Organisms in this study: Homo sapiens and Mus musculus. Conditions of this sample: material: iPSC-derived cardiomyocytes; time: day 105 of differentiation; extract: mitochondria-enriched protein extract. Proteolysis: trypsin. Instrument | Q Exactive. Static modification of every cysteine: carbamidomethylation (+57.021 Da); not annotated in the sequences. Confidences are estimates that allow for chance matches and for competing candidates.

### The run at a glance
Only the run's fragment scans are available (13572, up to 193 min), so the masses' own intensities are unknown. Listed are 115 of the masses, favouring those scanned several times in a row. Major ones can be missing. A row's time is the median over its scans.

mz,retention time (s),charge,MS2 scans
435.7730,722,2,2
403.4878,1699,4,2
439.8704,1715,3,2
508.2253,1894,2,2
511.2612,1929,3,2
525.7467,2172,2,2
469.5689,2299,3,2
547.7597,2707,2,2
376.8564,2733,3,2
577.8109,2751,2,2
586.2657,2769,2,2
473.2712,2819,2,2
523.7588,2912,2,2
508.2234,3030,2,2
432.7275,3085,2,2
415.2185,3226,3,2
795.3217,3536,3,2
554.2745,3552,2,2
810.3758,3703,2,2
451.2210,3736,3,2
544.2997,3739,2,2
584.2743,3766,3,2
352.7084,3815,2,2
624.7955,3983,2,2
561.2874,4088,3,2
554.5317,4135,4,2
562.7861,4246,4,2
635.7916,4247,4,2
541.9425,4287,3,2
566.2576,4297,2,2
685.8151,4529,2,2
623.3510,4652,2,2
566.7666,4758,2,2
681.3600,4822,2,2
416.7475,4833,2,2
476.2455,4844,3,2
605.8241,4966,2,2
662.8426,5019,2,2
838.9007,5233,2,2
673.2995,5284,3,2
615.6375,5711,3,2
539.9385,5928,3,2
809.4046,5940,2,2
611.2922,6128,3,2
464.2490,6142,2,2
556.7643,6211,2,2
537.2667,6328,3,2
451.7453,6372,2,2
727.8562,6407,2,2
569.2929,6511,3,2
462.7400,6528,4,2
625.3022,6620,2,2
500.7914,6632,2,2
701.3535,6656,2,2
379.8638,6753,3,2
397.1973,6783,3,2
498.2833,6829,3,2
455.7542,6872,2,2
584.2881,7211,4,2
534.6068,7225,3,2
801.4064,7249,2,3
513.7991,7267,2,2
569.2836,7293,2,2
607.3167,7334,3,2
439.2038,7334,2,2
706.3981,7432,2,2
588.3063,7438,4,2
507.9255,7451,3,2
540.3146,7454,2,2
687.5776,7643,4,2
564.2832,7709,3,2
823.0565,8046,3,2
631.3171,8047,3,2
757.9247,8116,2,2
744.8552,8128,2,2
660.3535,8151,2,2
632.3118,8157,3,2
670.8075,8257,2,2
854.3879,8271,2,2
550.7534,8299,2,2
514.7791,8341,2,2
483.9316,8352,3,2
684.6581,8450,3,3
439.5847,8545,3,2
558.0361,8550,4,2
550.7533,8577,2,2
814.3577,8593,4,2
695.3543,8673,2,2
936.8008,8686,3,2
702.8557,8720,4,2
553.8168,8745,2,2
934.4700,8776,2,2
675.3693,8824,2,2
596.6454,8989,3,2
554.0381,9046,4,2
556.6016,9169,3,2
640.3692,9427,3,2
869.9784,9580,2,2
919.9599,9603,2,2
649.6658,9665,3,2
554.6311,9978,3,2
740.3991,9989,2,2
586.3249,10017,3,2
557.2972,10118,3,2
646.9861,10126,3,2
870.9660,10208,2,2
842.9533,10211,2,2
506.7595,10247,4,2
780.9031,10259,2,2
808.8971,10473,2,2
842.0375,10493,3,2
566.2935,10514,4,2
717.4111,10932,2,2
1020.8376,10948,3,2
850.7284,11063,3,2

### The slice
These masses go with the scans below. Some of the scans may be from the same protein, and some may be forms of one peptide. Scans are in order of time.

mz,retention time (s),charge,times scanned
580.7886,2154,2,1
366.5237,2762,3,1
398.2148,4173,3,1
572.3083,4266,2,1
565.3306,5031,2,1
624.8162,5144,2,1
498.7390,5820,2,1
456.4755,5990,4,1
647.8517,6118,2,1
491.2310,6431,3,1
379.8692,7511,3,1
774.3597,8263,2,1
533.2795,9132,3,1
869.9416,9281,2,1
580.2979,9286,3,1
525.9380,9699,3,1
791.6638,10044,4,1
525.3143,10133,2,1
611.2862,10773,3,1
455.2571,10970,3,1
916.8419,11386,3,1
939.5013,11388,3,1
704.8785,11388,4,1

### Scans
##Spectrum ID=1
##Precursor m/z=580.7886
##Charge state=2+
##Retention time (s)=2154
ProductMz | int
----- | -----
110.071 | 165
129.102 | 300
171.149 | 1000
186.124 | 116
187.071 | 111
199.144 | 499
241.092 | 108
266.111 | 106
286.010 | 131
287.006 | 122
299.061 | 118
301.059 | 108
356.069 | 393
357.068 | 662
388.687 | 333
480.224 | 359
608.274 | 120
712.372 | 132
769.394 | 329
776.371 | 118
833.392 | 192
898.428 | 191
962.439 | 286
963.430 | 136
Assignments:
| m/z | ion |
|---|---|
| 480.22 | y4 |
| 608.27 | y5 +Q |
| 776.37 | y7 +PA |
| 388.69 | y7++ |
| 833.39 | y8 +G |
| 962.44 | y9 +E |
| 199.14 | b2 +VV |
| 712.37 | y7-CH4SO |
| 769.39 | y8-CH4SO |
| 171.15 | a2 |
| 187.07 | EG internal |
Best match: VVEGPAQAM[Oxidation]SR
Match probability: 0.99
Close rivals: none in contention
From: Apolipoprotein L2 (APOL2, Q9BQE5)

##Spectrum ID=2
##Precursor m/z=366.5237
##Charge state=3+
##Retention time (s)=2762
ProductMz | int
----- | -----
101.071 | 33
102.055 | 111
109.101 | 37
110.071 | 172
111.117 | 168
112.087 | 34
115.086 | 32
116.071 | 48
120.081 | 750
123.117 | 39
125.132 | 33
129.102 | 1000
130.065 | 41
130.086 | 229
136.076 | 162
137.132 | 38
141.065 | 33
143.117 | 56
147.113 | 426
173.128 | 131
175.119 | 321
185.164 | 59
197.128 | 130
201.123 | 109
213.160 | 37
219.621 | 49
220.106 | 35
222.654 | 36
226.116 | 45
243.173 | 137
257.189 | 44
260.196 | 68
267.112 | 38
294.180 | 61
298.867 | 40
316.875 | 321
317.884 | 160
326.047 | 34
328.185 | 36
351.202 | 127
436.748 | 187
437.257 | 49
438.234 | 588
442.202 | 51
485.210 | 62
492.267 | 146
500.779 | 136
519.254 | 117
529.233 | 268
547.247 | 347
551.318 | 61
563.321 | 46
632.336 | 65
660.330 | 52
Assignments:
| m/z | ion |
|---|---|
| 147.11 | y1 +K |
| 294.18 | y2 +F |
| 351.20 | y3 +G |
| 438.23 | y4 +S |
| 219.62 | y4++ |
| 551.32 | y5 +L |
| 547.25 | b5 |
| 660.33 | b6 +L |
| 129.10 | y1-H2O |
| 130.09 | y1-NH3 |
| 442.20 | b4-H2O |
| 529.23 | b5-H2O |
| 519.25 | a5 |
| 632.34 | a6 |
| 112.09 | immonium R-NH3 |
| 120.08 | immonium F |
Best match: SRDTSLSGFK
Match probability: 0.99
Close rivals: none in contention
From: Solute carrier family 12 member 7 (SLC12A7, Q9Y666)

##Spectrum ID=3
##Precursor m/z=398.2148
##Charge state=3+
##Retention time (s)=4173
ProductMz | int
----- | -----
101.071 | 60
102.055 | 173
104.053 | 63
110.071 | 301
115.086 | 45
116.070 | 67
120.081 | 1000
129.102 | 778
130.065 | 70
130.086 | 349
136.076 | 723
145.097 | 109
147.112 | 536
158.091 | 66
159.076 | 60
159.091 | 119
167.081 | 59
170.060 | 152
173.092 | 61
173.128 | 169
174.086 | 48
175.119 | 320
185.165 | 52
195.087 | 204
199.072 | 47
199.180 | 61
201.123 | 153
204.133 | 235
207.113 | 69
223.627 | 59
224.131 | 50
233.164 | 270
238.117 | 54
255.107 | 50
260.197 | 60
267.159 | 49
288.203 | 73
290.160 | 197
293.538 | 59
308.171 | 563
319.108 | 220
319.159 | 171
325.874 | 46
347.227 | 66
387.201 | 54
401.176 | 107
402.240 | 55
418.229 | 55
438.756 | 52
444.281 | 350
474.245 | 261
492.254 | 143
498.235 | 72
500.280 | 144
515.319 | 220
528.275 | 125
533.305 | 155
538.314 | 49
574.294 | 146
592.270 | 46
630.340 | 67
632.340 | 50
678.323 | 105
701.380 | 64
Assignments:
| m/z | ion |
|---|---|
| 147.11 | y1 +K |
| 260.20 | y2 +L |
| 347.23 | y3 +S |
| 444.28 | y4 +P |
| 515.32 | y5 +A |
| 630.34 | y6 +D |
| 701.38 | y7 +A |
| 195.09 | b2 +HG |
| 308.17 | b3 +L |
| 492.25 | b5 +PS |
| 678.32 | b7 +AD |
| 129.10 | y1-H2O |
| 130.09 | y1-NH3 |
| 290.16 | b3-H2O |
| 474.25 | b5-H2O |
| 110.07 | immonium H |
Best match: HGLPSADAPSLK
Match probability: 0.99
Close rivals: none in contention
From: Solute carrier family 12 member 4 (SLC12A4, Q9UP95)

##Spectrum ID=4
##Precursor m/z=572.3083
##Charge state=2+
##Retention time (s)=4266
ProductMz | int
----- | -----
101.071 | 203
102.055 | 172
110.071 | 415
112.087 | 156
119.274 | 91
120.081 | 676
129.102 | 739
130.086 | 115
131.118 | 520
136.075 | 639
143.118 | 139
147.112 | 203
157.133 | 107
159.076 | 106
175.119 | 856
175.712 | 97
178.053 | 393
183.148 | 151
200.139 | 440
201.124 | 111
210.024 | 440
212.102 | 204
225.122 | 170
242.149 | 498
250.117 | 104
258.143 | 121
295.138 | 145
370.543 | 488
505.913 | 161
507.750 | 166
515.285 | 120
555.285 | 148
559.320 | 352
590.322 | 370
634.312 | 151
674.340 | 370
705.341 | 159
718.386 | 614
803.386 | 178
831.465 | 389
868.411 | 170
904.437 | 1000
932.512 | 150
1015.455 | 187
Assignments:
| m/z | ion |
|---|---|
| 175.12 | y1 +R |
| 590.32 | y5 |
| 718.39 | y6 +Q |
| 831.47 | y7 +L |
| 932.51 | y8 +T |
| 515.29 | y9++ +P |
| 212.10 | b2 +NP |
| 295.14 | b3-H2O |
| 101.07 | immonium Q |
| 112.09 | immonium R-NH3 |
Best match: NPTLQSQLSR
Match probability: 0.99
Close rivals: none in contention
From: A-kinase anchor protein SPHKAP (SPHKAP, Q2M3C7)

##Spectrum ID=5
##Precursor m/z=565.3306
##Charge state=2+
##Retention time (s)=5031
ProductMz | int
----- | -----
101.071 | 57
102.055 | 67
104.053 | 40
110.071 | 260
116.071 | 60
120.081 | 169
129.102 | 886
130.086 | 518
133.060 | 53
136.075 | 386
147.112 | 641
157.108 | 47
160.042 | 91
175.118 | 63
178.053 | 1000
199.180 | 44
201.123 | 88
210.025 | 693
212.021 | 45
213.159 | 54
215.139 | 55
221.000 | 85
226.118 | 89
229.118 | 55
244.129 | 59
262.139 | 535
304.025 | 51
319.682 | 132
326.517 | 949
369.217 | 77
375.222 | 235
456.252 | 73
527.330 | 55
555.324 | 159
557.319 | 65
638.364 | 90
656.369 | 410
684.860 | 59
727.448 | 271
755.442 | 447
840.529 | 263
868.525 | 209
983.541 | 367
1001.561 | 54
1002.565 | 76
Assignments:
| m/z | ion |
|---|---|
| 147.11 | y1 +K |
| 262.14 | y2 +D |
| 375.22 | y3 +L |
| 456.25 | b4 |
| 555.32 | b5 +V |
| 656.37 | b6 +T |
| 755.44 | b7 +V |
| 868.53 | b8 +L |
| 983.54 | b9 +D |
| 129.10 | y1-H2O |
| 130.09 | y1-NH3 |
| 244.13 | y2-H2O |
| 557.32 | y5-H2O |
| 638.36 | b6-H2O |
| 319.68 | b6-H2O++ |
| 369.22 | b7-H2O++ |
| 527.33 | a5 |
| 727.45 | a7 |
| 840.53 | a8 |
| 102.06 | immonium E |
Best match: RGELVTVLDK
Match probability: 0.99
Close rivals: none in contention
From: Long-chain fatty acid transport protein 6 (SLC27A6, Q9Y2P4)

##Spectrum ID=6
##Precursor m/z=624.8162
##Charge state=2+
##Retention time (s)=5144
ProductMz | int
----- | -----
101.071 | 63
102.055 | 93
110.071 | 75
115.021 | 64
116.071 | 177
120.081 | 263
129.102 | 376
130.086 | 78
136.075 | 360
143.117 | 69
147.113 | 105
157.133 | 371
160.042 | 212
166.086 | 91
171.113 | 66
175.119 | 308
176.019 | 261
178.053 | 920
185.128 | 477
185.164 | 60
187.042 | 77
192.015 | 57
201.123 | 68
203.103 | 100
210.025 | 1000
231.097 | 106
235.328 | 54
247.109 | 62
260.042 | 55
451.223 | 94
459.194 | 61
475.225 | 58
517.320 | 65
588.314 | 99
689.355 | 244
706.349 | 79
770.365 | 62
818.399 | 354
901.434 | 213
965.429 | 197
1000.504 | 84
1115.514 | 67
Assignments:
| m/z | ion |
|---|---|
| 175.12 | y1 +R |
| 475.23 | y4 +NEG |
| 588.31 | y5 +L |
| 689.36 | y6 +T |
| 818.40 | y7 +E |
| 965.43 | y8 +M[Oxidation] |
| 185.13 | b2 +AL |
| 901.43 | y8-CH4SO |
| 1000.50 | y9-CH4SO |
| 157.13 | a2 |
| 102.06 | immonium E |
Best match: ALVM[Oxidation]ETLNEGR
Match probability: 0.99
Close rivals: none in contention
From: RUS family member 1 (RUSF1, Q96GQ5)

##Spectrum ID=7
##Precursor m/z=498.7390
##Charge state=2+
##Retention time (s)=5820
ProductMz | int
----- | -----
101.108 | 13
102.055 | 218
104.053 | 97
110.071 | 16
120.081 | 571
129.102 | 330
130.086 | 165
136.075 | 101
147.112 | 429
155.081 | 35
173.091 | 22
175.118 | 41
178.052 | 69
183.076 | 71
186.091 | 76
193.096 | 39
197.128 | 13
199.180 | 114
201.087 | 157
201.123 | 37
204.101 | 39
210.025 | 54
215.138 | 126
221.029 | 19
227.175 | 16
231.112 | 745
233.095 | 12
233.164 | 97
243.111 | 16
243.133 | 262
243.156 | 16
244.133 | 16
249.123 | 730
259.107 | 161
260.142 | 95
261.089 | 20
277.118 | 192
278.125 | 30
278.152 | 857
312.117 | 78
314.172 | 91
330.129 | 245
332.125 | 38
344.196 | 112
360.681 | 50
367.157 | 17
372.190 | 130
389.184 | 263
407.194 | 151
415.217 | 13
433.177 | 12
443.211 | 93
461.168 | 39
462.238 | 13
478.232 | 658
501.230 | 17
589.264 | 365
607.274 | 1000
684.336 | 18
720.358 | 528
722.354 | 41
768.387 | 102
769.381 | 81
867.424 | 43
Assignments:
| m/z | ion |
|---|---|
| 147.11 | y1 +K |
| 278.15 | y2 +M |
| 407.19 | y3 +E |
| 478.23 | y4 +A |
| 607.27 | y5 +E |
| 720.36 | y6 +I |
| 360.68 | y6++ |
| 867.42 | y7 +F |
| 277.12 | b2 +EF |
| 129.10 | y1-H2O |
| 130.09 | y1-NH3 |
| 260.14 | y2-H2O |
| 389.18 | y3-H2O |
| 589.26 | y5-H2O |
| 259.11 | b2-H2O |
| 372.19 | b3-H2O |
| 501.23 | b4-H2O |
| 102.06 | a1 |
| 249.12 | a2 |
| 173.09 | EA-CO internal |
| 183.08 | EA-H2O internal |
| 201.09 | EA internal |
| 215.14 | IE-CO internal |
| 233.10 | EM-CO internal |
| 243.13 | IE internal |
| 261.09 | EM internal |
| 312.12 | EAE-H2O internal |
| 314.17 | IEA internal |
| 330.13 | EAE internal |
| 332.13 | AEM internal |
| 443.21 | IEAE internal |
| 461.17 | EAEM internal |
| 101.11 | immonium K |
| 104.05 | immonium M |
| 120.08 | immonium F |
Best match: EFIEAEMK
Match probability: 0.99
Close rivals: none in contention
From: NAD(P) transhydrogenase, mitochondrial (NNT, Q13423)

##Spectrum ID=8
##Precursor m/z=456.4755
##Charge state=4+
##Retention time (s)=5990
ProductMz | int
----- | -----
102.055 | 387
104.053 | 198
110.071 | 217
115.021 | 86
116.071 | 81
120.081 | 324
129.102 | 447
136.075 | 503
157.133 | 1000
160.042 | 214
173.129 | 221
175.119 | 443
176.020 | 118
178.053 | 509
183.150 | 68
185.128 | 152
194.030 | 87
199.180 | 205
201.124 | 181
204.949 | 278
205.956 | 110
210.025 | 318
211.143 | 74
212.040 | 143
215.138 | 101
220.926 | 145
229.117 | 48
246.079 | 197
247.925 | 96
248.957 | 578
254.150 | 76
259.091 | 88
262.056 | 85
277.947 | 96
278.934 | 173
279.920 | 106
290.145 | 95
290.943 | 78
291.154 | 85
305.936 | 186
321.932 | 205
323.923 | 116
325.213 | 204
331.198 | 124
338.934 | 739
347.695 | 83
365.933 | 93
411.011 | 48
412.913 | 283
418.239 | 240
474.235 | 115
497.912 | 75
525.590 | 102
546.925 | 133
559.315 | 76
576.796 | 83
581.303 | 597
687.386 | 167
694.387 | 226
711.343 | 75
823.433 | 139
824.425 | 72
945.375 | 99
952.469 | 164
Assignments:
| m/z | ion |
|---|---|
| 175.12 | y1 +R |
| 290.15 | y2 +D |
| 418.24 | y3 +K |
| 581.30 | y4 +Y |
| 291.15 | y4++ |
| 694.39 | y5 +I |
| 347.70 | y5++ |
| 823.43 | y6 +E |
| 952.47 | y7 +E |
| 576.80 | y9++ +TV |
| 546.93 | y13+++ |
| 185.13 | b2 +AI |
| 157.13 | a2 |
| 102.06 | immonium E |
| 104.05 | immonium M |
| 110.07 | immonium H |
| 136.08 | immonium Y |
Best match: AIMAHM[Oxidation]TVEEIYKDR
Match probability: 0.60
Close rivals: AIM[Oxidation]AHMTVEEIYKDR (0.40)
From: Flotillin-1 (FLOT1, O75955)

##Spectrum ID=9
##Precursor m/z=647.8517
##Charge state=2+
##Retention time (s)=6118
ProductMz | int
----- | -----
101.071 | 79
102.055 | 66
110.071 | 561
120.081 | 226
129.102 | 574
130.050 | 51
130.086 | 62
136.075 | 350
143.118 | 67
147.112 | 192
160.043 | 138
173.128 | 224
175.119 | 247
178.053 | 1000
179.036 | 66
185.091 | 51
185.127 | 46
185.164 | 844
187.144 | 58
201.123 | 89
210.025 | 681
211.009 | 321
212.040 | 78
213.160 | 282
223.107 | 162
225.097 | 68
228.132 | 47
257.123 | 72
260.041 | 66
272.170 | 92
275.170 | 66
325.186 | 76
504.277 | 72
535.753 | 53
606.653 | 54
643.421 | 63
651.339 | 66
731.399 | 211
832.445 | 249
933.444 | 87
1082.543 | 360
Assignments:
| m/z | ion |
|---|---|
| 147.11 | y1 +K |
| 275.17 | y3 +GA |
| 504.28 | y5 +TQ |
| 731.40 | y7 +NL |
| 832.45 | y8 +T |
| 1082.54 | y10 +SY |
| 213.16 | b2 +LV |
| 129.10 | y1-H2O |
| 130.09 | y1-NH3 |
| 201.12 | y2-NH3 |
| 185.16 | a2 |
| 257.12 | QGA internal |
| 101.07 | immonium Q |
| 136.08 | immonium Y |
Best match: LVSYTNLTQGAK
Match probability: 0.99
Close rivals: none in contention
From: Solute carrier family 12 member 4 (SLC12A4, Q9UP95)

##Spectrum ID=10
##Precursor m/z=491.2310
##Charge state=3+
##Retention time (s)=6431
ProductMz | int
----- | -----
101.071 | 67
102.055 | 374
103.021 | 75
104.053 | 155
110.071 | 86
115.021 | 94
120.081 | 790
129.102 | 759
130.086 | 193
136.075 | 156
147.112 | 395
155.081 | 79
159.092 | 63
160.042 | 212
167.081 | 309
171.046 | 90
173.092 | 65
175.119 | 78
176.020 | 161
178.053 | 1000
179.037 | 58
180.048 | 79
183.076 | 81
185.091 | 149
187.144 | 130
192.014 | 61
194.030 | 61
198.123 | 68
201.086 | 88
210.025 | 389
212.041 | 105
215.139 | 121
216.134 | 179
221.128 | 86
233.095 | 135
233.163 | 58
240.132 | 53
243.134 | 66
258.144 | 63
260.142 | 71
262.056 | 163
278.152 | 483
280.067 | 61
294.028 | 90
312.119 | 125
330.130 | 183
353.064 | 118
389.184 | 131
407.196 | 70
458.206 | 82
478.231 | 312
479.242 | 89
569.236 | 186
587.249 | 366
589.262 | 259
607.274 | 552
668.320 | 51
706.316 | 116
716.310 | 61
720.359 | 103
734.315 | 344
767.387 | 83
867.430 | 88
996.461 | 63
Against scan 7, the neutral mass is about 475.21 Da heavier. Shared peaks include scan 7's y1, y2, y3, y4, y5, y6 and y7.
Assignments:
| m/z | ion |
|---|---|
| 147.11 | y1 +K |
| 278.15 | y2 +M |
| 407.20 | y3 +E |
| 478.23 | y4 +A |
| 607.27 | y5 +E |
| 720.36 | y6 +I |
| 867.43 | y7 +F |
| 996.46 | y8 +E |
| 129.10 | y1-H2O |
| 130.09 | y1-NH3 |
| 260.14 | y2-H2O |
| 389.18 | y3-H2O |
| 589.26 | y5-H2O |
| 458.21 | b4-H2O |
| 587.25 | b5-H2O |
| 734.32 | b6-H2O |
| 102.06 | a1 |
| 233.10 | a2 |
| 173.09 | EA-CO internal |
| 183.08 | EA-H2O internal |
| 198.12 | SK-H2O internal |
| 201.09 | EA internal |
| 215.14 | IE-CO internal |
| 216.13 | SK internal |
| 240.13 | KE-H2O internal |
| 243.13 | IE internal |
| 258.14 | KE internal |
| 312.12 | EAE-H2O internal |
| 330.13 | EAE internal |
| 104.05 | immonium M |
| 120.08 | immonium F |
Best match: EMSKEFIEAEMK
Match probability: 0.99
Close rivals: none in contention
From: NAD(P) transhydrogenase, mitochondrial (NNT, Q13423)

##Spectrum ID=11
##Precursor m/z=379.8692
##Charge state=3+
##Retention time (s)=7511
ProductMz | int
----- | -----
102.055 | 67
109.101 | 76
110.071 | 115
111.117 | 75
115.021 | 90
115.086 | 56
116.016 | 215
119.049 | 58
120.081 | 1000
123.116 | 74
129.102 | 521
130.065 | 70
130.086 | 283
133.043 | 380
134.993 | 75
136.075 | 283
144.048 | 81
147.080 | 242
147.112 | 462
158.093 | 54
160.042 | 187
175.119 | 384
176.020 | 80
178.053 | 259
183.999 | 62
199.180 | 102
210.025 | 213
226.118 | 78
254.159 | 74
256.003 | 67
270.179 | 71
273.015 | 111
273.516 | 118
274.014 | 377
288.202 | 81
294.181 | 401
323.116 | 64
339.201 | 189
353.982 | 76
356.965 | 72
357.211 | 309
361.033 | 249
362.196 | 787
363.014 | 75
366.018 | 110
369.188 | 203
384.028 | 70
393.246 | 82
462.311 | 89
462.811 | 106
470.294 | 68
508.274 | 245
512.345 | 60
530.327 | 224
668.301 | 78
Assignments:
| m/z | ion |
|---|---|
| 147.11 | y1 +K |
| 294.18 | y2 +F |
| 393.25 | y3 +V |
| 508.27 | y4 +D |
| 668.30 | y5 +C |
| 357.21 | b3 +DKL |
| 470.29 | b4 +L |
| 129.10 | y1-H2O |
| 130.09 | y1-NH3 |
| 226.12 | b2-H2O |
| 339.20 | b3-H2O |
| 120.08 | immonium F |
| 133.04 | immonium C(cam) |
Best match: DKLLCDVFK
Match probability: 0.99
Close rivals: none in contention
From: Long-chain fatty acid transport protein 6 (SLC27A6, Q9Y2P4)

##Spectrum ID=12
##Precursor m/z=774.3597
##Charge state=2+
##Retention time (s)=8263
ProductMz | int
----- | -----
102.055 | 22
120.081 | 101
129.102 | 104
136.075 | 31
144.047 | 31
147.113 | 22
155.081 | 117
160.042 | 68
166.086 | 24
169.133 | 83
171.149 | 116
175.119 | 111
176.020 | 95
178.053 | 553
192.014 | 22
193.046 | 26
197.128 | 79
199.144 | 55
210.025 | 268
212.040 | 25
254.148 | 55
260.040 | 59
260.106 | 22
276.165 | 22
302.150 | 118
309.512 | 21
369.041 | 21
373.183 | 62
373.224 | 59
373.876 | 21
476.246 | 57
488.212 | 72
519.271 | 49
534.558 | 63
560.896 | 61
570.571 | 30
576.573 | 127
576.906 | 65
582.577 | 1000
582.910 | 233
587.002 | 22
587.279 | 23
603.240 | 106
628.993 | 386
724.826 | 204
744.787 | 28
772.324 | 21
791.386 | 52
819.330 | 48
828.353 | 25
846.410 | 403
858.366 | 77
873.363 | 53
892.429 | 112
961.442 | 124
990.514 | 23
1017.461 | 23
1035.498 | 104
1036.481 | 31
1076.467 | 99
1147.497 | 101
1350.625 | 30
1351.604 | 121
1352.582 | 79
Assignments:
| m/z | ion |
|---|---|
| 175.12 | y1 +R |
| 519.27 | y4 +LAC |
| 846.41 | y7 +PTE |
| 961.44 | y8 +D |
| 1076.47 | y9 +D |
| 1147.50 | y10 +A |
| 1351.60 | y12 +GF |
| 724.83 | y13++ +P |
| 197.13 | b2 +VP |
| 254.15 | b3 +G |
| 587.28 | b6 +FAD |
| 169.13 | a2 |
| 302.15 | PGF internal |
| 373.18 | PGFA internal |
| 488.21 | PGFAD internal |
| 603.24 | PGFADD internal |
| 102.06 | immonium E |
| 120.08 | immonium F |
Best match: VPGFADDPTELACR
Match probability: 0.99
Close rivals: none in contention
From: Prostaglandin F2 receptor negative regulator (PTGFRN, Q9P2B2)

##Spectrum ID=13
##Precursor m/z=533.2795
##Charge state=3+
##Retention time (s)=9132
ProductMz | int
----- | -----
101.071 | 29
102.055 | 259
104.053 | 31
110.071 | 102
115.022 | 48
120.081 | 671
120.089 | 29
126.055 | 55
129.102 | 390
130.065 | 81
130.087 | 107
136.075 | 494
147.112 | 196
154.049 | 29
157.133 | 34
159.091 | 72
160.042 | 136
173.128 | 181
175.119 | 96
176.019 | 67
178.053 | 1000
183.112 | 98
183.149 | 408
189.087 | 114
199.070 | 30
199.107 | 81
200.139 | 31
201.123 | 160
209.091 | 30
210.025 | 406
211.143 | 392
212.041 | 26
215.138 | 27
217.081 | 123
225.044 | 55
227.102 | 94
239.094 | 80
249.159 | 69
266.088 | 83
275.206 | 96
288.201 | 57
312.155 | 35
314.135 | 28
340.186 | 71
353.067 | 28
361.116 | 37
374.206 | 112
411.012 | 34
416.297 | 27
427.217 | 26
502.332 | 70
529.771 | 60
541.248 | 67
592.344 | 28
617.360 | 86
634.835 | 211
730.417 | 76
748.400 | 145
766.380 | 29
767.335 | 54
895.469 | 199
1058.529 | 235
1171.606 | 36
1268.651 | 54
Assignments:
| m/z | ion |
|---|---|
| 147.11 | y1 +K |
| 275.21 | y2 +K |
| 502.33 | y4 +NL |
| 617.36 | y5 +D |
| 748.40 | y6 +M |
| 895.47 | y7 +F |
| 1058.53 | y8 +Y |
| 529.77 | y8++ |
| 1171.61 | y9 +L |
| 1268.65 | y10 +P |
| 634.84 | y10++ |
| 201.12 | b2 +IS |
| 427.22 | b4 +EP |
| 129.10 | y1-H2O |
| 130.09 | y1-NH3 |
| 183.11 | b2-H2O |
| 312.16 | b3-H2O |
| 173.13 | a2 |
| 314.14 | SEP internal |
| 340.19 | EPL internal |
| 361.12 | MDN internal |
| 374.21 | PLY internal |
| 767.34 | PLYFMD internal |
| 102.06 | immonium E |
| 104.05 | immonium M |
| 120.08 | immonium F |
| 136.08 | immonium Y |
Best match: ISEPLYFMDNLKK
Match probability: 0.99
Close rivals: none in contention
From: Long-chain fatty acid transport protein 6 (SLC27A6, Q9Y2P4)

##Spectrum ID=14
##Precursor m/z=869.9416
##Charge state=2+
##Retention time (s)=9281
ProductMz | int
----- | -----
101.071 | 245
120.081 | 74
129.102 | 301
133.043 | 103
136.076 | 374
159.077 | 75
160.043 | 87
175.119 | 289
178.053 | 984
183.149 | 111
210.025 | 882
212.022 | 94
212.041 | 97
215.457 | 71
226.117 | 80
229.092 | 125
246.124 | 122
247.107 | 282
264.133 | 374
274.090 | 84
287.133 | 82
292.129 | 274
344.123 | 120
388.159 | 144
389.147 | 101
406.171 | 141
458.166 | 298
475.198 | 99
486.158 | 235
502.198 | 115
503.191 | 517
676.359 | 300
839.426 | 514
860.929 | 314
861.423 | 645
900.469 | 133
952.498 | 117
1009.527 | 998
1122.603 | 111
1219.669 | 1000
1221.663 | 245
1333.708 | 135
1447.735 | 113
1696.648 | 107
Assignments:
| m/z | ion |
|---|---|
| 175.12 | y1 +R |
| 676.36 | y6 |
| 839.43 | y7 +Y |
| 952.50 | y8 +L |
| 1009.53 | y9 +G |
| 1122.60 | y10 +I |
| 1219.67 | y11 +P |
| 1333.71 | y12 +N |
| 1447.74 | y13 +N |
| 292.13 | b2 +QY |
| 406.17 | b3 +N |
| 900.47 | b8 |
| 388.16 | b3-H2O |
| 389.15 | b3-NH3 |
| 502.20 | b4-H2O |
| 503.19 | b4-NH3 |
| 101.07 | a1 |
| 264.13 | a2 |
| 860.93 | precursor-H2O++ |
| 861.42 | precursor-NH3++ |
| 159.08 | SA internal |
| 229.09 | NN internal |
| 136.08 | immonium Y |
Best match: QYNNPIGLYSAETLR
Match probability: 0.99
Close rivals: none in contention
From: LIM domain-binding protein 3 (LDB3, O75112)

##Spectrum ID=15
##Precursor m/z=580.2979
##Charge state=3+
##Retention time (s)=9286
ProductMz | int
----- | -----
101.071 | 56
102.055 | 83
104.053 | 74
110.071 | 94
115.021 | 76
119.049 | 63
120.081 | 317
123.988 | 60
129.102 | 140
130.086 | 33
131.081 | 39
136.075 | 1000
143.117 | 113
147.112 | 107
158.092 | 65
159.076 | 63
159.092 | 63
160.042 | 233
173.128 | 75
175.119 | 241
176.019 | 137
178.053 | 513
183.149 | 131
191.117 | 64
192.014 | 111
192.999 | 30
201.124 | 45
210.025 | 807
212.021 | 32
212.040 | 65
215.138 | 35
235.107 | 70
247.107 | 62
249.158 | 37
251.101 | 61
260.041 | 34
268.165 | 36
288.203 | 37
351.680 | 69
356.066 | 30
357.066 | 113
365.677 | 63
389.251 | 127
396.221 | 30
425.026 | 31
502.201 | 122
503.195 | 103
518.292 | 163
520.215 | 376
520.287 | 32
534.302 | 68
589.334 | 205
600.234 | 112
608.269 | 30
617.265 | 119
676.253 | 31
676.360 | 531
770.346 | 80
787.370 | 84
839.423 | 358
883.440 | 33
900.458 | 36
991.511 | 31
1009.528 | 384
Same neutral mass as scan 14, at another charge and at about the same time. Shared peaks include that scan's b8, y1, y6, y7 and y9.
Assignments:
| m/z | ion |
|---|---|
| 175.12 | y1 +R |
| 288.20 | y2 +L |
| 389.25 | y3 +T |
| 518.29 | y4 +E |
| 589.33 | y5 +A |
| 676.36 | y6 +S |
| 839.42 | y7 +Y |
| 1009.53 | y9 +GL |
| 520.22 | b4 |
| 617.27 | b5 +P |
| 787.37 | b7 +IG |
| 900.46 | b8 +L |
| 158.09 | y1-NH3 |
| 991.51 | y9-H2O |
| 502.20 | b4-H2O |
| 503.20 | b4-NH3 |
| 600.23 | b5-NH3 |
| 770.35 | b7-NH3 |
| 883.44 | b8-NH3 |
| 101.07 | a1 |
| 131.08 | SA-CO internal |
| 159.08 | SA internal |
| 215.14 | TL internal |
| 251.10 | YS internal |
| 268.17 | PIG internal |
| 102.06 | immonium E |
| 136.08 | immonium Y |
Best match: QYNNPIGLYSAETLR
Match probability: 0.99
Close rivals: none in contention
From: LIM domain-binding protein 3 (LDB3, O75112)

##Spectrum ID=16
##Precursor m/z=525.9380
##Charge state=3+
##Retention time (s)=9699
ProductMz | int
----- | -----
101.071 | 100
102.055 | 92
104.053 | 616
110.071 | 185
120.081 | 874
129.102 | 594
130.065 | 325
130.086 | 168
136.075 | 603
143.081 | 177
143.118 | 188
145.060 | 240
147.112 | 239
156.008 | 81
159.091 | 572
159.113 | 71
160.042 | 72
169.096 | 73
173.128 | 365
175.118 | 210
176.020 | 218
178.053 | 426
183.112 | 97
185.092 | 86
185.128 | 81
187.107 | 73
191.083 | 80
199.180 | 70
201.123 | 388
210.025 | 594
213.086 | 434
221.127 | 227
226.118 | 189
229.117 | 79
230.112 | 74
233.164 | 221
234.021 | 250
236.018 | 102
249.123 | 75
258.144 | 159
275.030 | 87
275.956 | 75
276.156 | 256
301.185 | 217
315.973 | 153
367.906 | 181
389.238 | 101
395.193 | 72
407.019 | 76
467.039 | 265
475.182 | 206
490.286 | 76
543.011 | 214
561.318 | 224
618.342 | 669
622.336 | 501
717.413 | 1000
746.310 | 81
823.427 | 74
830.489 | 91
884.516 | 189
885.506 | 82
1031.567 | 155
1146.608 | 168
Assignments:
| m/z | ion |
|---|---|
| 147.11 | y1 +K |
| 276.16 | y2 +E |
| 389.24 | y3 +L |
| 490.29 | y4 +T |
| 561.32 | y5 +A |
| 618.34 | y6 +G |
| 717.41 | y7 +V |
| 830.49 | y8 +I |
| 145.06 | b2 +GS |
| 746.31 | b7 |
| 129.10 | y1-H2O |
| 130.09 | y1-NH3 |
| 258.14 | y2-H2O |
| 226.12 | b3-H2O |
| 230.11 | GAT internal |
| 102.06 | immonium E |
| 159.09 | immonium W |
Best match: GSVDSNWIVGATLEK
Match probability: 0.99
Close rivals: none in contention
From: Mitochondrial import receptor subunit TOM40 homolog (TOMM40, O96008)

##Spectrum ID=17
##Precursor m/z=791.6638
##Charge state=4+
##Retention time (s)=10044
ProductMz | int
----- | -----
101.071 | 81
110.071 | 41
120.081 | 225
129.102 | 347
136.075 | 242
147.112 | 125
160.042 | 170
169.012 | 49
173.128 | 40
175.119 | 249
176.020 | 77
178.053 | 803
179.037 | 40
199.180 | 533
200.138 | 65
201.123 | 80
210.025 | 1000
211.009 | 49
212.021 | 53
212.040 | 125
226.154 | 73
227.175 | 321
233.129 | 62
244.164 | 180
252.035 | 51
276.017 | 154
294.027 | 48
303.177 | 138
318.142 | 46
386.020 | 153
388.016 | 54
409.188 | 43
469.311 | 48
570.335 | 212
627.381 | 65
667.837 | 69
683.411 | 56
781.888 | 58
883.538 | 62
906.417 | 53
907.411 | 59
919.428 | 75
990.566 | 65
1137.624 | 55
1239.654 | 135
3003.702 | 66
Assignments:
| m/z | ion |
|---|---|
| 147.11 | y1 +K |
| 244.16 | y2 +P |
| 469.31 | y4 +PK |
| 627.38 | y6 +GT |
| 990.57 | y9 +TVY |
| 1137.62 | y10 +F |
| 227.18 | b2 +IL |
| 129.10 | y1-H2O |
| 226.15 | y2-H2O |
| 199.18 | a2 |
| 318.14 | PYG internal |
| 101.07 | immonium Q |
| 110.07 | immonium H |
| 120.08 | immonium F |
| 136.08 | immonium Y |
Best match: ILLDQGQTHSVETPYGSVTFTVYGTPKPK
Match probability: 0.90
Close rivals: none in contention
From: Protein NDRG2 (Ndrg2, Q9QYG0, Mus musculus)

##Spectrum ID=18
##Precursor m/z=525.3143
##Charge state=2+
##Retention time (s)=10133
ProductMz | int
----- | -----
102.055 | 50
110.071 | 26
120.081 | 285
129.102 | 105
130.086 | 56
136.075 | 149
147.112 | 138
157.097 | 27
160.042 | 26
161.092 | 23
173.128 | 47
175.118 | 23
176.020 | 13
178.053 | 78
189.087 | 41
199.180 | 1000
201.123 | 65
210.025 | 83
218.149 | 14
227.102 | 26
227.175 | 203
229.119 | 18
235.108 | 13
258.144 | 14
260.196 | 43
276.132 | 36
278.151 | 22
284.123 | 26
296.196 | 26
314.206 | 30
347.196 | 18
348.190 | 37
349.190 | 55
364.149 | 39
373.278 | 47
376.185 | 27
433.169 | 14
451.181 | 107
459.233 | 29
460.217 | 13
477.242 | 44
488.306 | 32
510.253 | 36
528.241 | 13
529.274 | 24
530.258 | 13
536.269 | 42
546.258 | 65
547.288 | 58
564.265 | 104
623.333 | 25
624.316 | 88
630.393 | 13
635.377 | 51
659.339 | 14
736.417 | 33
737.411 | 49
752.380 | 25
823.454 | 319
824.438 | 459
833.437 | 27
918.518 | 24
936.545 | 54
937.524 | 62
Assignments:
| m/z | ion |
|---|---|
| 147.11 | y1 +K |
| 260.20 | y2 +I |
| 373.28 | y3 +L |
| 488.31 | y4 +D |
| 635.38 | y5 +F |
| 736.42 | y6 +T |
| 823.45 | y7 +S |
| 936.55 | y8 +L |
| 227.18 | b2 +LL |
| 314.21 | b3 +S |
| 129.10 | y1-H2O |
| 130.09 | y1-NH3 |
| 296.20 | b3-H2O |
| 659.34 | b6-H2O |
| 199.18 | a2 |
| 161.09 | ST-CO internal |
| 173.13 | LS-CO internal |
| 189.09 | ST internal |
| 201.12 | LS internal |
| 229.12 | DL internal |
| 364.15 | TFD internal |
| 376.19 | FDL internal |
| 451.18 | STFD internal |
| 120.08 | immonium F |
Best match: LLSTFDLIK
Match probability: 0.99
Close rivals: none in contention
From: Long-chain fatty acid transport protein 6 (SLC27A6, Q9Y2P4)

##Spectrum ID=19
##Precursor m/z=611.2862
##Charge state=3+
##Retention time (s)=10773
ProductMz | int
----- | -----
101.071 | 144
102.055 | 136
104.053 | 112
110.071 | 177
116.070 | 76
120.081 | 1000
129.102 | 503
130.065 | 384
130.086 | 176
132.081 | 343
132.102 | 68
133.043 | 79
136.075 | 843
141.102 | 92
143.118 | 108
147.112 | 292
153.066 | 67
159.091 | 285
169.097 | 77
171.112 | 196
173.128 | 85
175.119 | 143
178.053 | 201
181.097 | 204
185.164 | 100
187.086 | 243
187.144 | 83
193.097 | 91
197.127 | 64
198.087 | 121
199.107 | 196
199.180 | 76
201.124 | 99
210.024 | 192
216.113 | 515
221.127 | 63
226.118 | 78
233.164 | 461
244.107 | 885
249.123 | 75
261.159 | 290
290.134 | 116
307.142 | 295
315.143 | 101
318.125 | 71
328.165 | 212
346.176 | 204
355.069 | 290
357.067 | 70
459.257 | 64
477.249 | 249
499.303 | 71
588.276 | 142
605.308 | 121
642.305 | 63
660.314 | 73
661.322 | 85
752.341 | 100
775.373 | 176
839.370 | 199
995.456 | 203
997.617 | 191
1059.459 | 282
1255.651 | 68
Assignments:
| m/z | ion |
|---|---|
| 147.11 | y1 +K |
| 307.14 | y2 +C |
| 477.25 | y4 +GL |
| 605.31 | y5 +Q |
| 752.34 | y6 +M[Oxidation] |
| 839.37 | y7 +S |
| 1059.46 | y9 +GY |
| 244.11 | b2 +GW |
| 315.14 | b3 +A |
| 660.31 | b6 +PTF |
| 129.10 | y1-H2O |
| 130.09 | y1-NH3 |
| 588.28 | y5-NH3 |
| 775.37 | y7-CH4SO |
| 995.46 | y9-CH4SO |
| 642.31 | b6-H2O |
| 216.11 | a2 |
| 141.10 | AP-CO internal |
| 143.12 | LG-CO internal |
| 169.10 | AP internal |
| 171.11 | LG internal |
| 181.10 | PT-H2O internal |
| 199.11 | PT internal |
| 221.13 | TF-CO internal |
| 233.16 | FL-CO internal |
| 249.12 | TF internal |
| 261.16 | FL internal |
| 328.17 | PTF-H2O internal |
| 346.18 | PTF internal |
| 459.26 | PTFL internal |
| 101.07 | immonium Q |
| 104.05 | immonium M |
| 120.08 | immonium F |
| 133.04 | immonium C(cam) |
| 136.08 | immonium Y |
| 159.09 | immonium W |
Best match: GWAPTFLGYSM[Oxidation]QGLCK
Match probability: 0.99
Close rivals: none in contention
From: Solute carrier family 25 member 3 (SLC25A3, Q00325)

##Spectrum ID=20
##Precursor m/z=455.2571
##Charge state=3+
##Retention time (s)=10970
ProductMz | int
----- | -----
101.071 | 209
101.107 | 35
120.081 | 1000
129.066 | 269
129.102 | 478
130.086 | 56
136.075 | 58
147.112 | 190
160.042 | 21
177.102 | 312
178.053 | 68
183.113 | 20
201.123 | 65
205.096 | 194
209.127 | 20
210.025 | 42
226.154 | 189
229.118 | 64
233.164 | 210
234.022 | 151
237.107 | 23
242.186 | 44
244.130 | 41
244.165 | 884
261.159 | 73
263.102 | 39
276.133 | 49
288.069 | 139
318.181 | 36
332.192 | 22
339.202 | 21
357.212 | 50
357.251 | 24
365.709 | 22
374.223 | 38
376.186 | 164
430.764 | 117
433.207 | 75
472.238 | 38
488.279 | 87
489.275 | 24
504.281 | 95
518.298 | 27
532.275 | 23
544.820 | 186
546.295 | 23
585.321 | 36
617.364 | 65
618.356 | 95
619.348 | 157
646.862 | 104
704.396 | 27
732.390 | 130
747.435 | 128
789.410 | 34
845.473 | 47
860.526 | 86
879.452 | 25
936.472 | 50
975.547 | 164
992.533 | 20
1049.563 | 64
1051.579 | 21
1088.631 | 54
Assignments:
| m/z | ion |
|---|---|
| 147.11 | y1 +K |
| 244.17 | y2 +P |
| 357.25 | y3 +L |
| 619.35 | y5 +DF |
| 747.44 | y6 +K |
| 374.22 | y6++ |
| 860.53 | y7 +L |
| 430.76 | y7++ |
| 975.55 | y8 +D |
| 488.28 | y8++ |
| 1088.63 | y9 +L |
| 544.82 | y9++ |
| 618.36 | y10++ +F |
| 646.86 | y11++ +G |
| 129.07 | b2 +AG |
| 276.13 | b3 +F |
| 129.10 | y1-H2O |
| 130.09 | y1-NH3 |
| 226.15 | y2-H2O |
| 365.71 | y6-NH3++ |
| 101.07 | a2 |
| 177.10 | GF-CO internal |
| 201.12 | LD-CO internal |
| 205.10 | GF internal |
| 229.12 | LD internal |
| 233.16 | FL-CO internal |
| 242.19 | LK internal |
| 244.13 | KD internal |
| 261.16 | FL internal |
| 263.10 | DF internal |
| 318.18 | GFL internal |
| 357.21 | DLK internal |
| 376.19 | FLD internal |
| 433.21 | GFLD internal |
| 472.24 | DLKD internal |
| 504.28 | LKDF internal |
| 101.11 | immonium K |
| 120.08 | immonium F |
Best match: AGFLDLKDFLPK
Match probability: 0.99
Close rivals: none in contention
From: Talin-1 (TLN1, Q9Y490)

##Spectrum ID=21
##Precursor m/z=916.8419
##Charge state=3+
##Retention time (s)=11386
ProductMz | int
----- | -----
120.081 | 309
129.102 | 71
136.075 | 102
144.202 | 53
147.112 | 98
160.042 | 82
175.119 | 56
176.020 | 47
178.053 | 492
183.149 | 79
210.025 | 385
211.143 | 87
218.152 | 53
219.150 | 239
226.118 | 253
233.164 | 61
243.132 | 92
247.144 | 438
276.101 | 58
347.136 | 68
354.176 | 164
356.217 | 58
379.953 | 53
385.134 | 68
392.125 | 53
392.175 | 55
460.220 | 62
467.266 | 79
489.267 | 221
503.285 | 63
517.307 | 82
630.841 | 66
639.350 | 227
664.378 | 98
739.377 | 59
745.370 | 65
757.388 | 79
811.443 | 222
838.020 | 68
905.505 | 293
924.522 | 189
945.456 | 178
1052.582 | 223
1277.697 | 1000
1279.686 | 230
Assignments:
| m/z | ion |
|---|---|
| 175.12 | y1 +R |
| 517.31 | y5 |
| 664.38 | y6 +F |
| 811.44 | y7 +F |
| 924.52 | y8 +L |
| 1052.58 | y9 +Q |
| 1277.70 | y11 +PQ |
| 639.35 | y11++ |
| 247.14 | b2 +VF |
| 489.27 | b4 +IE |
| 630.84 | y11-NH3++ |
| 219.15 | a2 |
| 183.15 | LP-CO internal |
| 211.14 | LP internal |
| 226.12 | PQ internal |
| 243.13 | IE internal |
| 276.10 | AGM[Oxidation] internal |
| 347.14 | AGM[Oxidation]A internal |
| 354.18 | PQQ internal |
| 356.22 | IEL internal |
| 503.29 | FIEL internal |
| 120.08 | immonium F |
Best match: VFIELPLSIAGM[Oxidation]AIPQQLFFSGVVR
Match probability: 0.90
Close rivals: none in contention
From: Integrin alpha-7 (ITGA7, Q13683)

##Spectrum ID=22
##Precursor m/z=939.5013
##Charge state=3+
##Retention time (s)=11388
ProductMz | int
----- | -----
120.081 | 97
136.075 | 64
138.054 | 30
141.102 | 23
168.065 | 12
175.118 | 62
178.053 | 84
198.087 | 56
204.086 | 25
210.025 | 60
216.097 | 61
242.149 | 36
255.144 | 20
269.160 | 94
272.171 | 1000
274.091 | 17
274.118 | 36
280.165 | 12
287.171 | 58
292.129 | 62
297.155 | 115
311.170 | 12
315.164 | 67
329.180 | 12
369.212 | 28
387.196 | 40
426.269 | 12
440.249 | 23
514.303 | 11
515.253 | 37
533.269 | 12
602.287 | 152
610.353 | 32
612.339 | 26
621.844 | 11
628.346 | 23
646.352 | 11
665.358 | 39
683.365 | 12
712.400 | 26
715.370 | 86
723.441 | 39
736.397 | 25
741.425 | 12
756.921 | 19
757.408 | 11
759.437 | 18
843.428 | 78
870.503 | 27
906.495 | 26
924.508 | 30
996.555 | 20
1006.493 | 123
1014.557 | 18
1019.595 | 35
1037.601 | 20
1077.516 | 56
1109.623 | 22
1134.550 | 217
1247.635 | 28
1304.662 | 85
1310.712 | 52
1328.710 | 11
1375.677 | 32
Assignments:
| m/z | ion |
|---|---|
| 175.12 | y1 +R |
| 272.17 | y2 +P |
| 387.20 | y3 +D |
| 515.25 | y4 +Q |
| 602.29 | y5 +S |
| 715.37 | y6 +L |
| 843.43 | y7 +Q |
| 1006.49 | y8 +Y |
| 1077.52 | y9 +A |
| 1134.55 | y10 +G |
| 1247.64 | y11 +L |
| 1304.66 | y12 +G |
| 1375.68 | y13 +A |
| 216.10 | b3 +AGS |
| 315.16 | b4 +V |
| 612.34 | b7 +PSL |
| 683.37 | b8 +A |
| 924.51 | b11 +AGL |
| 1037.60 | b12 +L |
| 1328.71 | b15 +FGS |
| 255.14 | y2-NH3 |
| 198.09 | b3-H2O |
| 297.16 | b4-H2O |
| 665.36 | b8-H2O |
| 736.40 | b9-H2O |
| 906.50 | b11-H2O |
| 1019.60 | b12-H2O |
| 1310.71 | b15-H2O |
| 287.17 | a4 |
| 242.15 | QL internal |
| 292.13 | YQ internal |
| 311.17 | QLS-H2O internal |
| 329.18 | QLS internal |
| 369.21 | PSLA internal |
| 440.25 | PSLAA internal |
| 120.08 | immonium F |
| 136.08 | immonium Y |
Best match: AGSVPSLAAGLLFGSLAGLGAYQLSQDPR
Match probability: 0.99
Close rivals: none in contention
From: Transmembrane protein 14C (TMEM14C, Q9P0S9)

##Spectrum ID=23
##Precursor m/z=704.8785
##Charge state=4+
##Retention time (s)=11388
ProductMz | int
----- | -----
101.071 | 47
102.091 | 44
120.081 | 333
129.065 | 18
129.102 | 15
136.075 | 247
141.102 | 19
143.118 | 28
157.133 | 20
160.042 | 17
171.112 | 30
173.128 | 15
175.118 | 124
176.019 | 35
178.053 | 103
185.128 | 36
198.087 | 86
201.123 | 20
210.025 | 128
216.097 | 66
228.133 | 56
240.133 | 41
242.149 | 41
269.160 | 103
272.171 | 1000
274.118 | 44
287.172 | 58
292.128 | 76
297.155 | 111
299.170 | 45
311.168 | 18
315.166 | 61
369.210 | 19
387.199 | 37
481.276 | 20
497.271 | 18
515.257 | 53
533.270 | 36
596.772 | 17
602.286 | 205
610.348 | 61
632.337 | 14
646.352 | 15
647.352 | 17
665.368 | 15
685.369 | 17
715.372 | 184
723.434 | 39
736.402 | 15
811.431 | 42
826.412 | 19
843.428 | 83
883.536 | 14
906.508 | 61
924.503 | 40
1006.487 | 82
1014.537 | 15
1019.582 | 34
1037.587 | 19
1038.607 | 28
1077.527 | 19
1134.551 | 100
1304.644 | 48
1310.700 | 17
Same neutral mass as scan 22, in a different charge state and at about the same time. Recurring here: scan 22's y4, y5, y6, y7, y8, y9, y10 and y12.
Assignments:
| m/z | ion |
|---|---|
| 175.12 | y1 +R |
| 272.17 | y2 +P |
| 387.20 | y3 +D |
| 515.26 | y4 +Q |
| 602.29 | y5 +S |
| 715.37 | y6 +L |
| 843.43 | y7 +Q |
| 1006.49 | y8 +Y |
| 1077.53 | y9 +A |
| 1134.55 | y10 +G |
| 1304.64 | y12 +GL |
| 129.07 | b2 +AG |
| 216.10 | b3 +S |
| 315.17 | b4 +V |
| 811.43 | b10 |
| 924.50 | b11 +L |
| 1037.59 | b12 +L |
| 826.41 | y7-NH3 |
| 198.09 | b3-H2O |
| 297.16 | b4-H2O |
| 665.37 | b8-H2O |
| 736.40 | b9-H2O |
| 906.51 | b11-H2O |
| 1019.58 | b12-H2O |
| 1310.70 | b15-H2O |
| 101.07 | a2 |
| 287.17 | a4 |
| 143.12 | GL-CO internal |
| 157.13 | LA-CO internal |
| 171.11 | GL internal |
| 173.13 | SL-CO internal |
| 185.13 | LA internal |
| 201.12 | SL internal |
| 228.13 | GLG internal |
| 242.15 | QL internal |
| 292.13 | YQ internal |
| 299.17 | AGLG internal |
| 369.21 | PSLA internal |
| 497.27 | PSLAAG internal |
| 120.08 | immonium F |
| 136.08 | immonium Y |
Best match: AGSVPSLAAGLLFGSLAGLGAYQLSQDPR
Match probability: 0.99
Close rivals: none in contention
From: Transmembrane protein 14C (TMEM14C, Q9P0S9)

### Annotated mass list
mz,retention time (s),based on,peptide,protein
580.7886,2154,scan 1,VVEGPAQAM[Oxidation]SR,APOL2
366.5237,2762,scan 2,SRDTSLSGFK,SLC12A7
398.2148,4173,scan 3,HGLPSADAPSLK,SLC12A4
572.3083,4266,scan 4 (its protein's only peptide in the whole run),NPTLQSQLSR,SPHKAP (rests on one peptide)
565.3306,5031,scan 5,RGELVTVLDK,SLC27A6
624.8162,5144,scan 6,ALVM[Oxidation]ETLNEGR,RUSF1
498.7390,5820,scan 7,EFIEAEMK,NNT
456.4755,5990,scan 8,AIMAHM[Oxidation]TVEEIYKDR (site uncertain),FLOT1
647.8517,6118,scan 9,LVSYTNLTQGAK,SLC12A4
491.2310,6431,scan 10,EMSKEFIEAEMK,NNT
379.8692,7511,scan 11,DKLLCDVFK,SLC27A6
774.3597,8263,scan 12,VPGFADDPTELACR,PTGFRN
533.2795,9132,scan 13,ISEPLYFMDNLKK,SLC27A6
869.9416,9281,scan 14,QYNNPIGLYSAETLR,LDB3
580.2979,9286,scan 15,QYNNPIGLYSAETLR,LDB3
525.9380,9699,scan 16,GSVDSNWIVGATLEK,TOMM40
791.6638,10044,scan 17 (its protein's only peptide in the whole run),ILLDQGQTHSVETPYGSVTFTVYGTPKPK,Ndrg2 (rests on one peptide)
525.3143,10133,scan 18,LLSTFDLIK,SLC27A6
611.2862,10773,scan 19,GWAPTFLGYSM[Oxidation]QGLCK,SLC25A3
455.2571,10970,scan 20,AGFLDLKDFLPK,TLN1
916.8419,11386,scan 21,VFIELPLSIAGM[Oxidation]AIPQQLFFSGVVR,ITGA7
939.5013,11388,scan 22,AGSVPSLAAGLLFGSLAGLGAYQLSQDPR,TMEM14C
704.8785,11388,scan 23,AGSVPSLAAGLLFGSLAGLGAYQLSQDPR,TMEM14C

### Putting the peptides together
- Scans 3 and 9: 2 peptides of Solute carrier family 12 member 4 (SLC12A4, Q9UP95). These scans cover residues 86-97 and 394-405 of its 1085 residues.
- Scans 5, 11, 13 and 18: 4 peptides of Long-chain fatty acid transport protein 6 (SLC27A6, Q9Y2P4). These scans cover residues 50-59, 389-397, 446-454 and 587-599 of its 619 residues.
- Scans 7 and 10: 2 peptides of NAD(P) transhydrogenase, mitochondrial (NNT, Q13423). These scans cover residues 291-302 of its 1086 residues.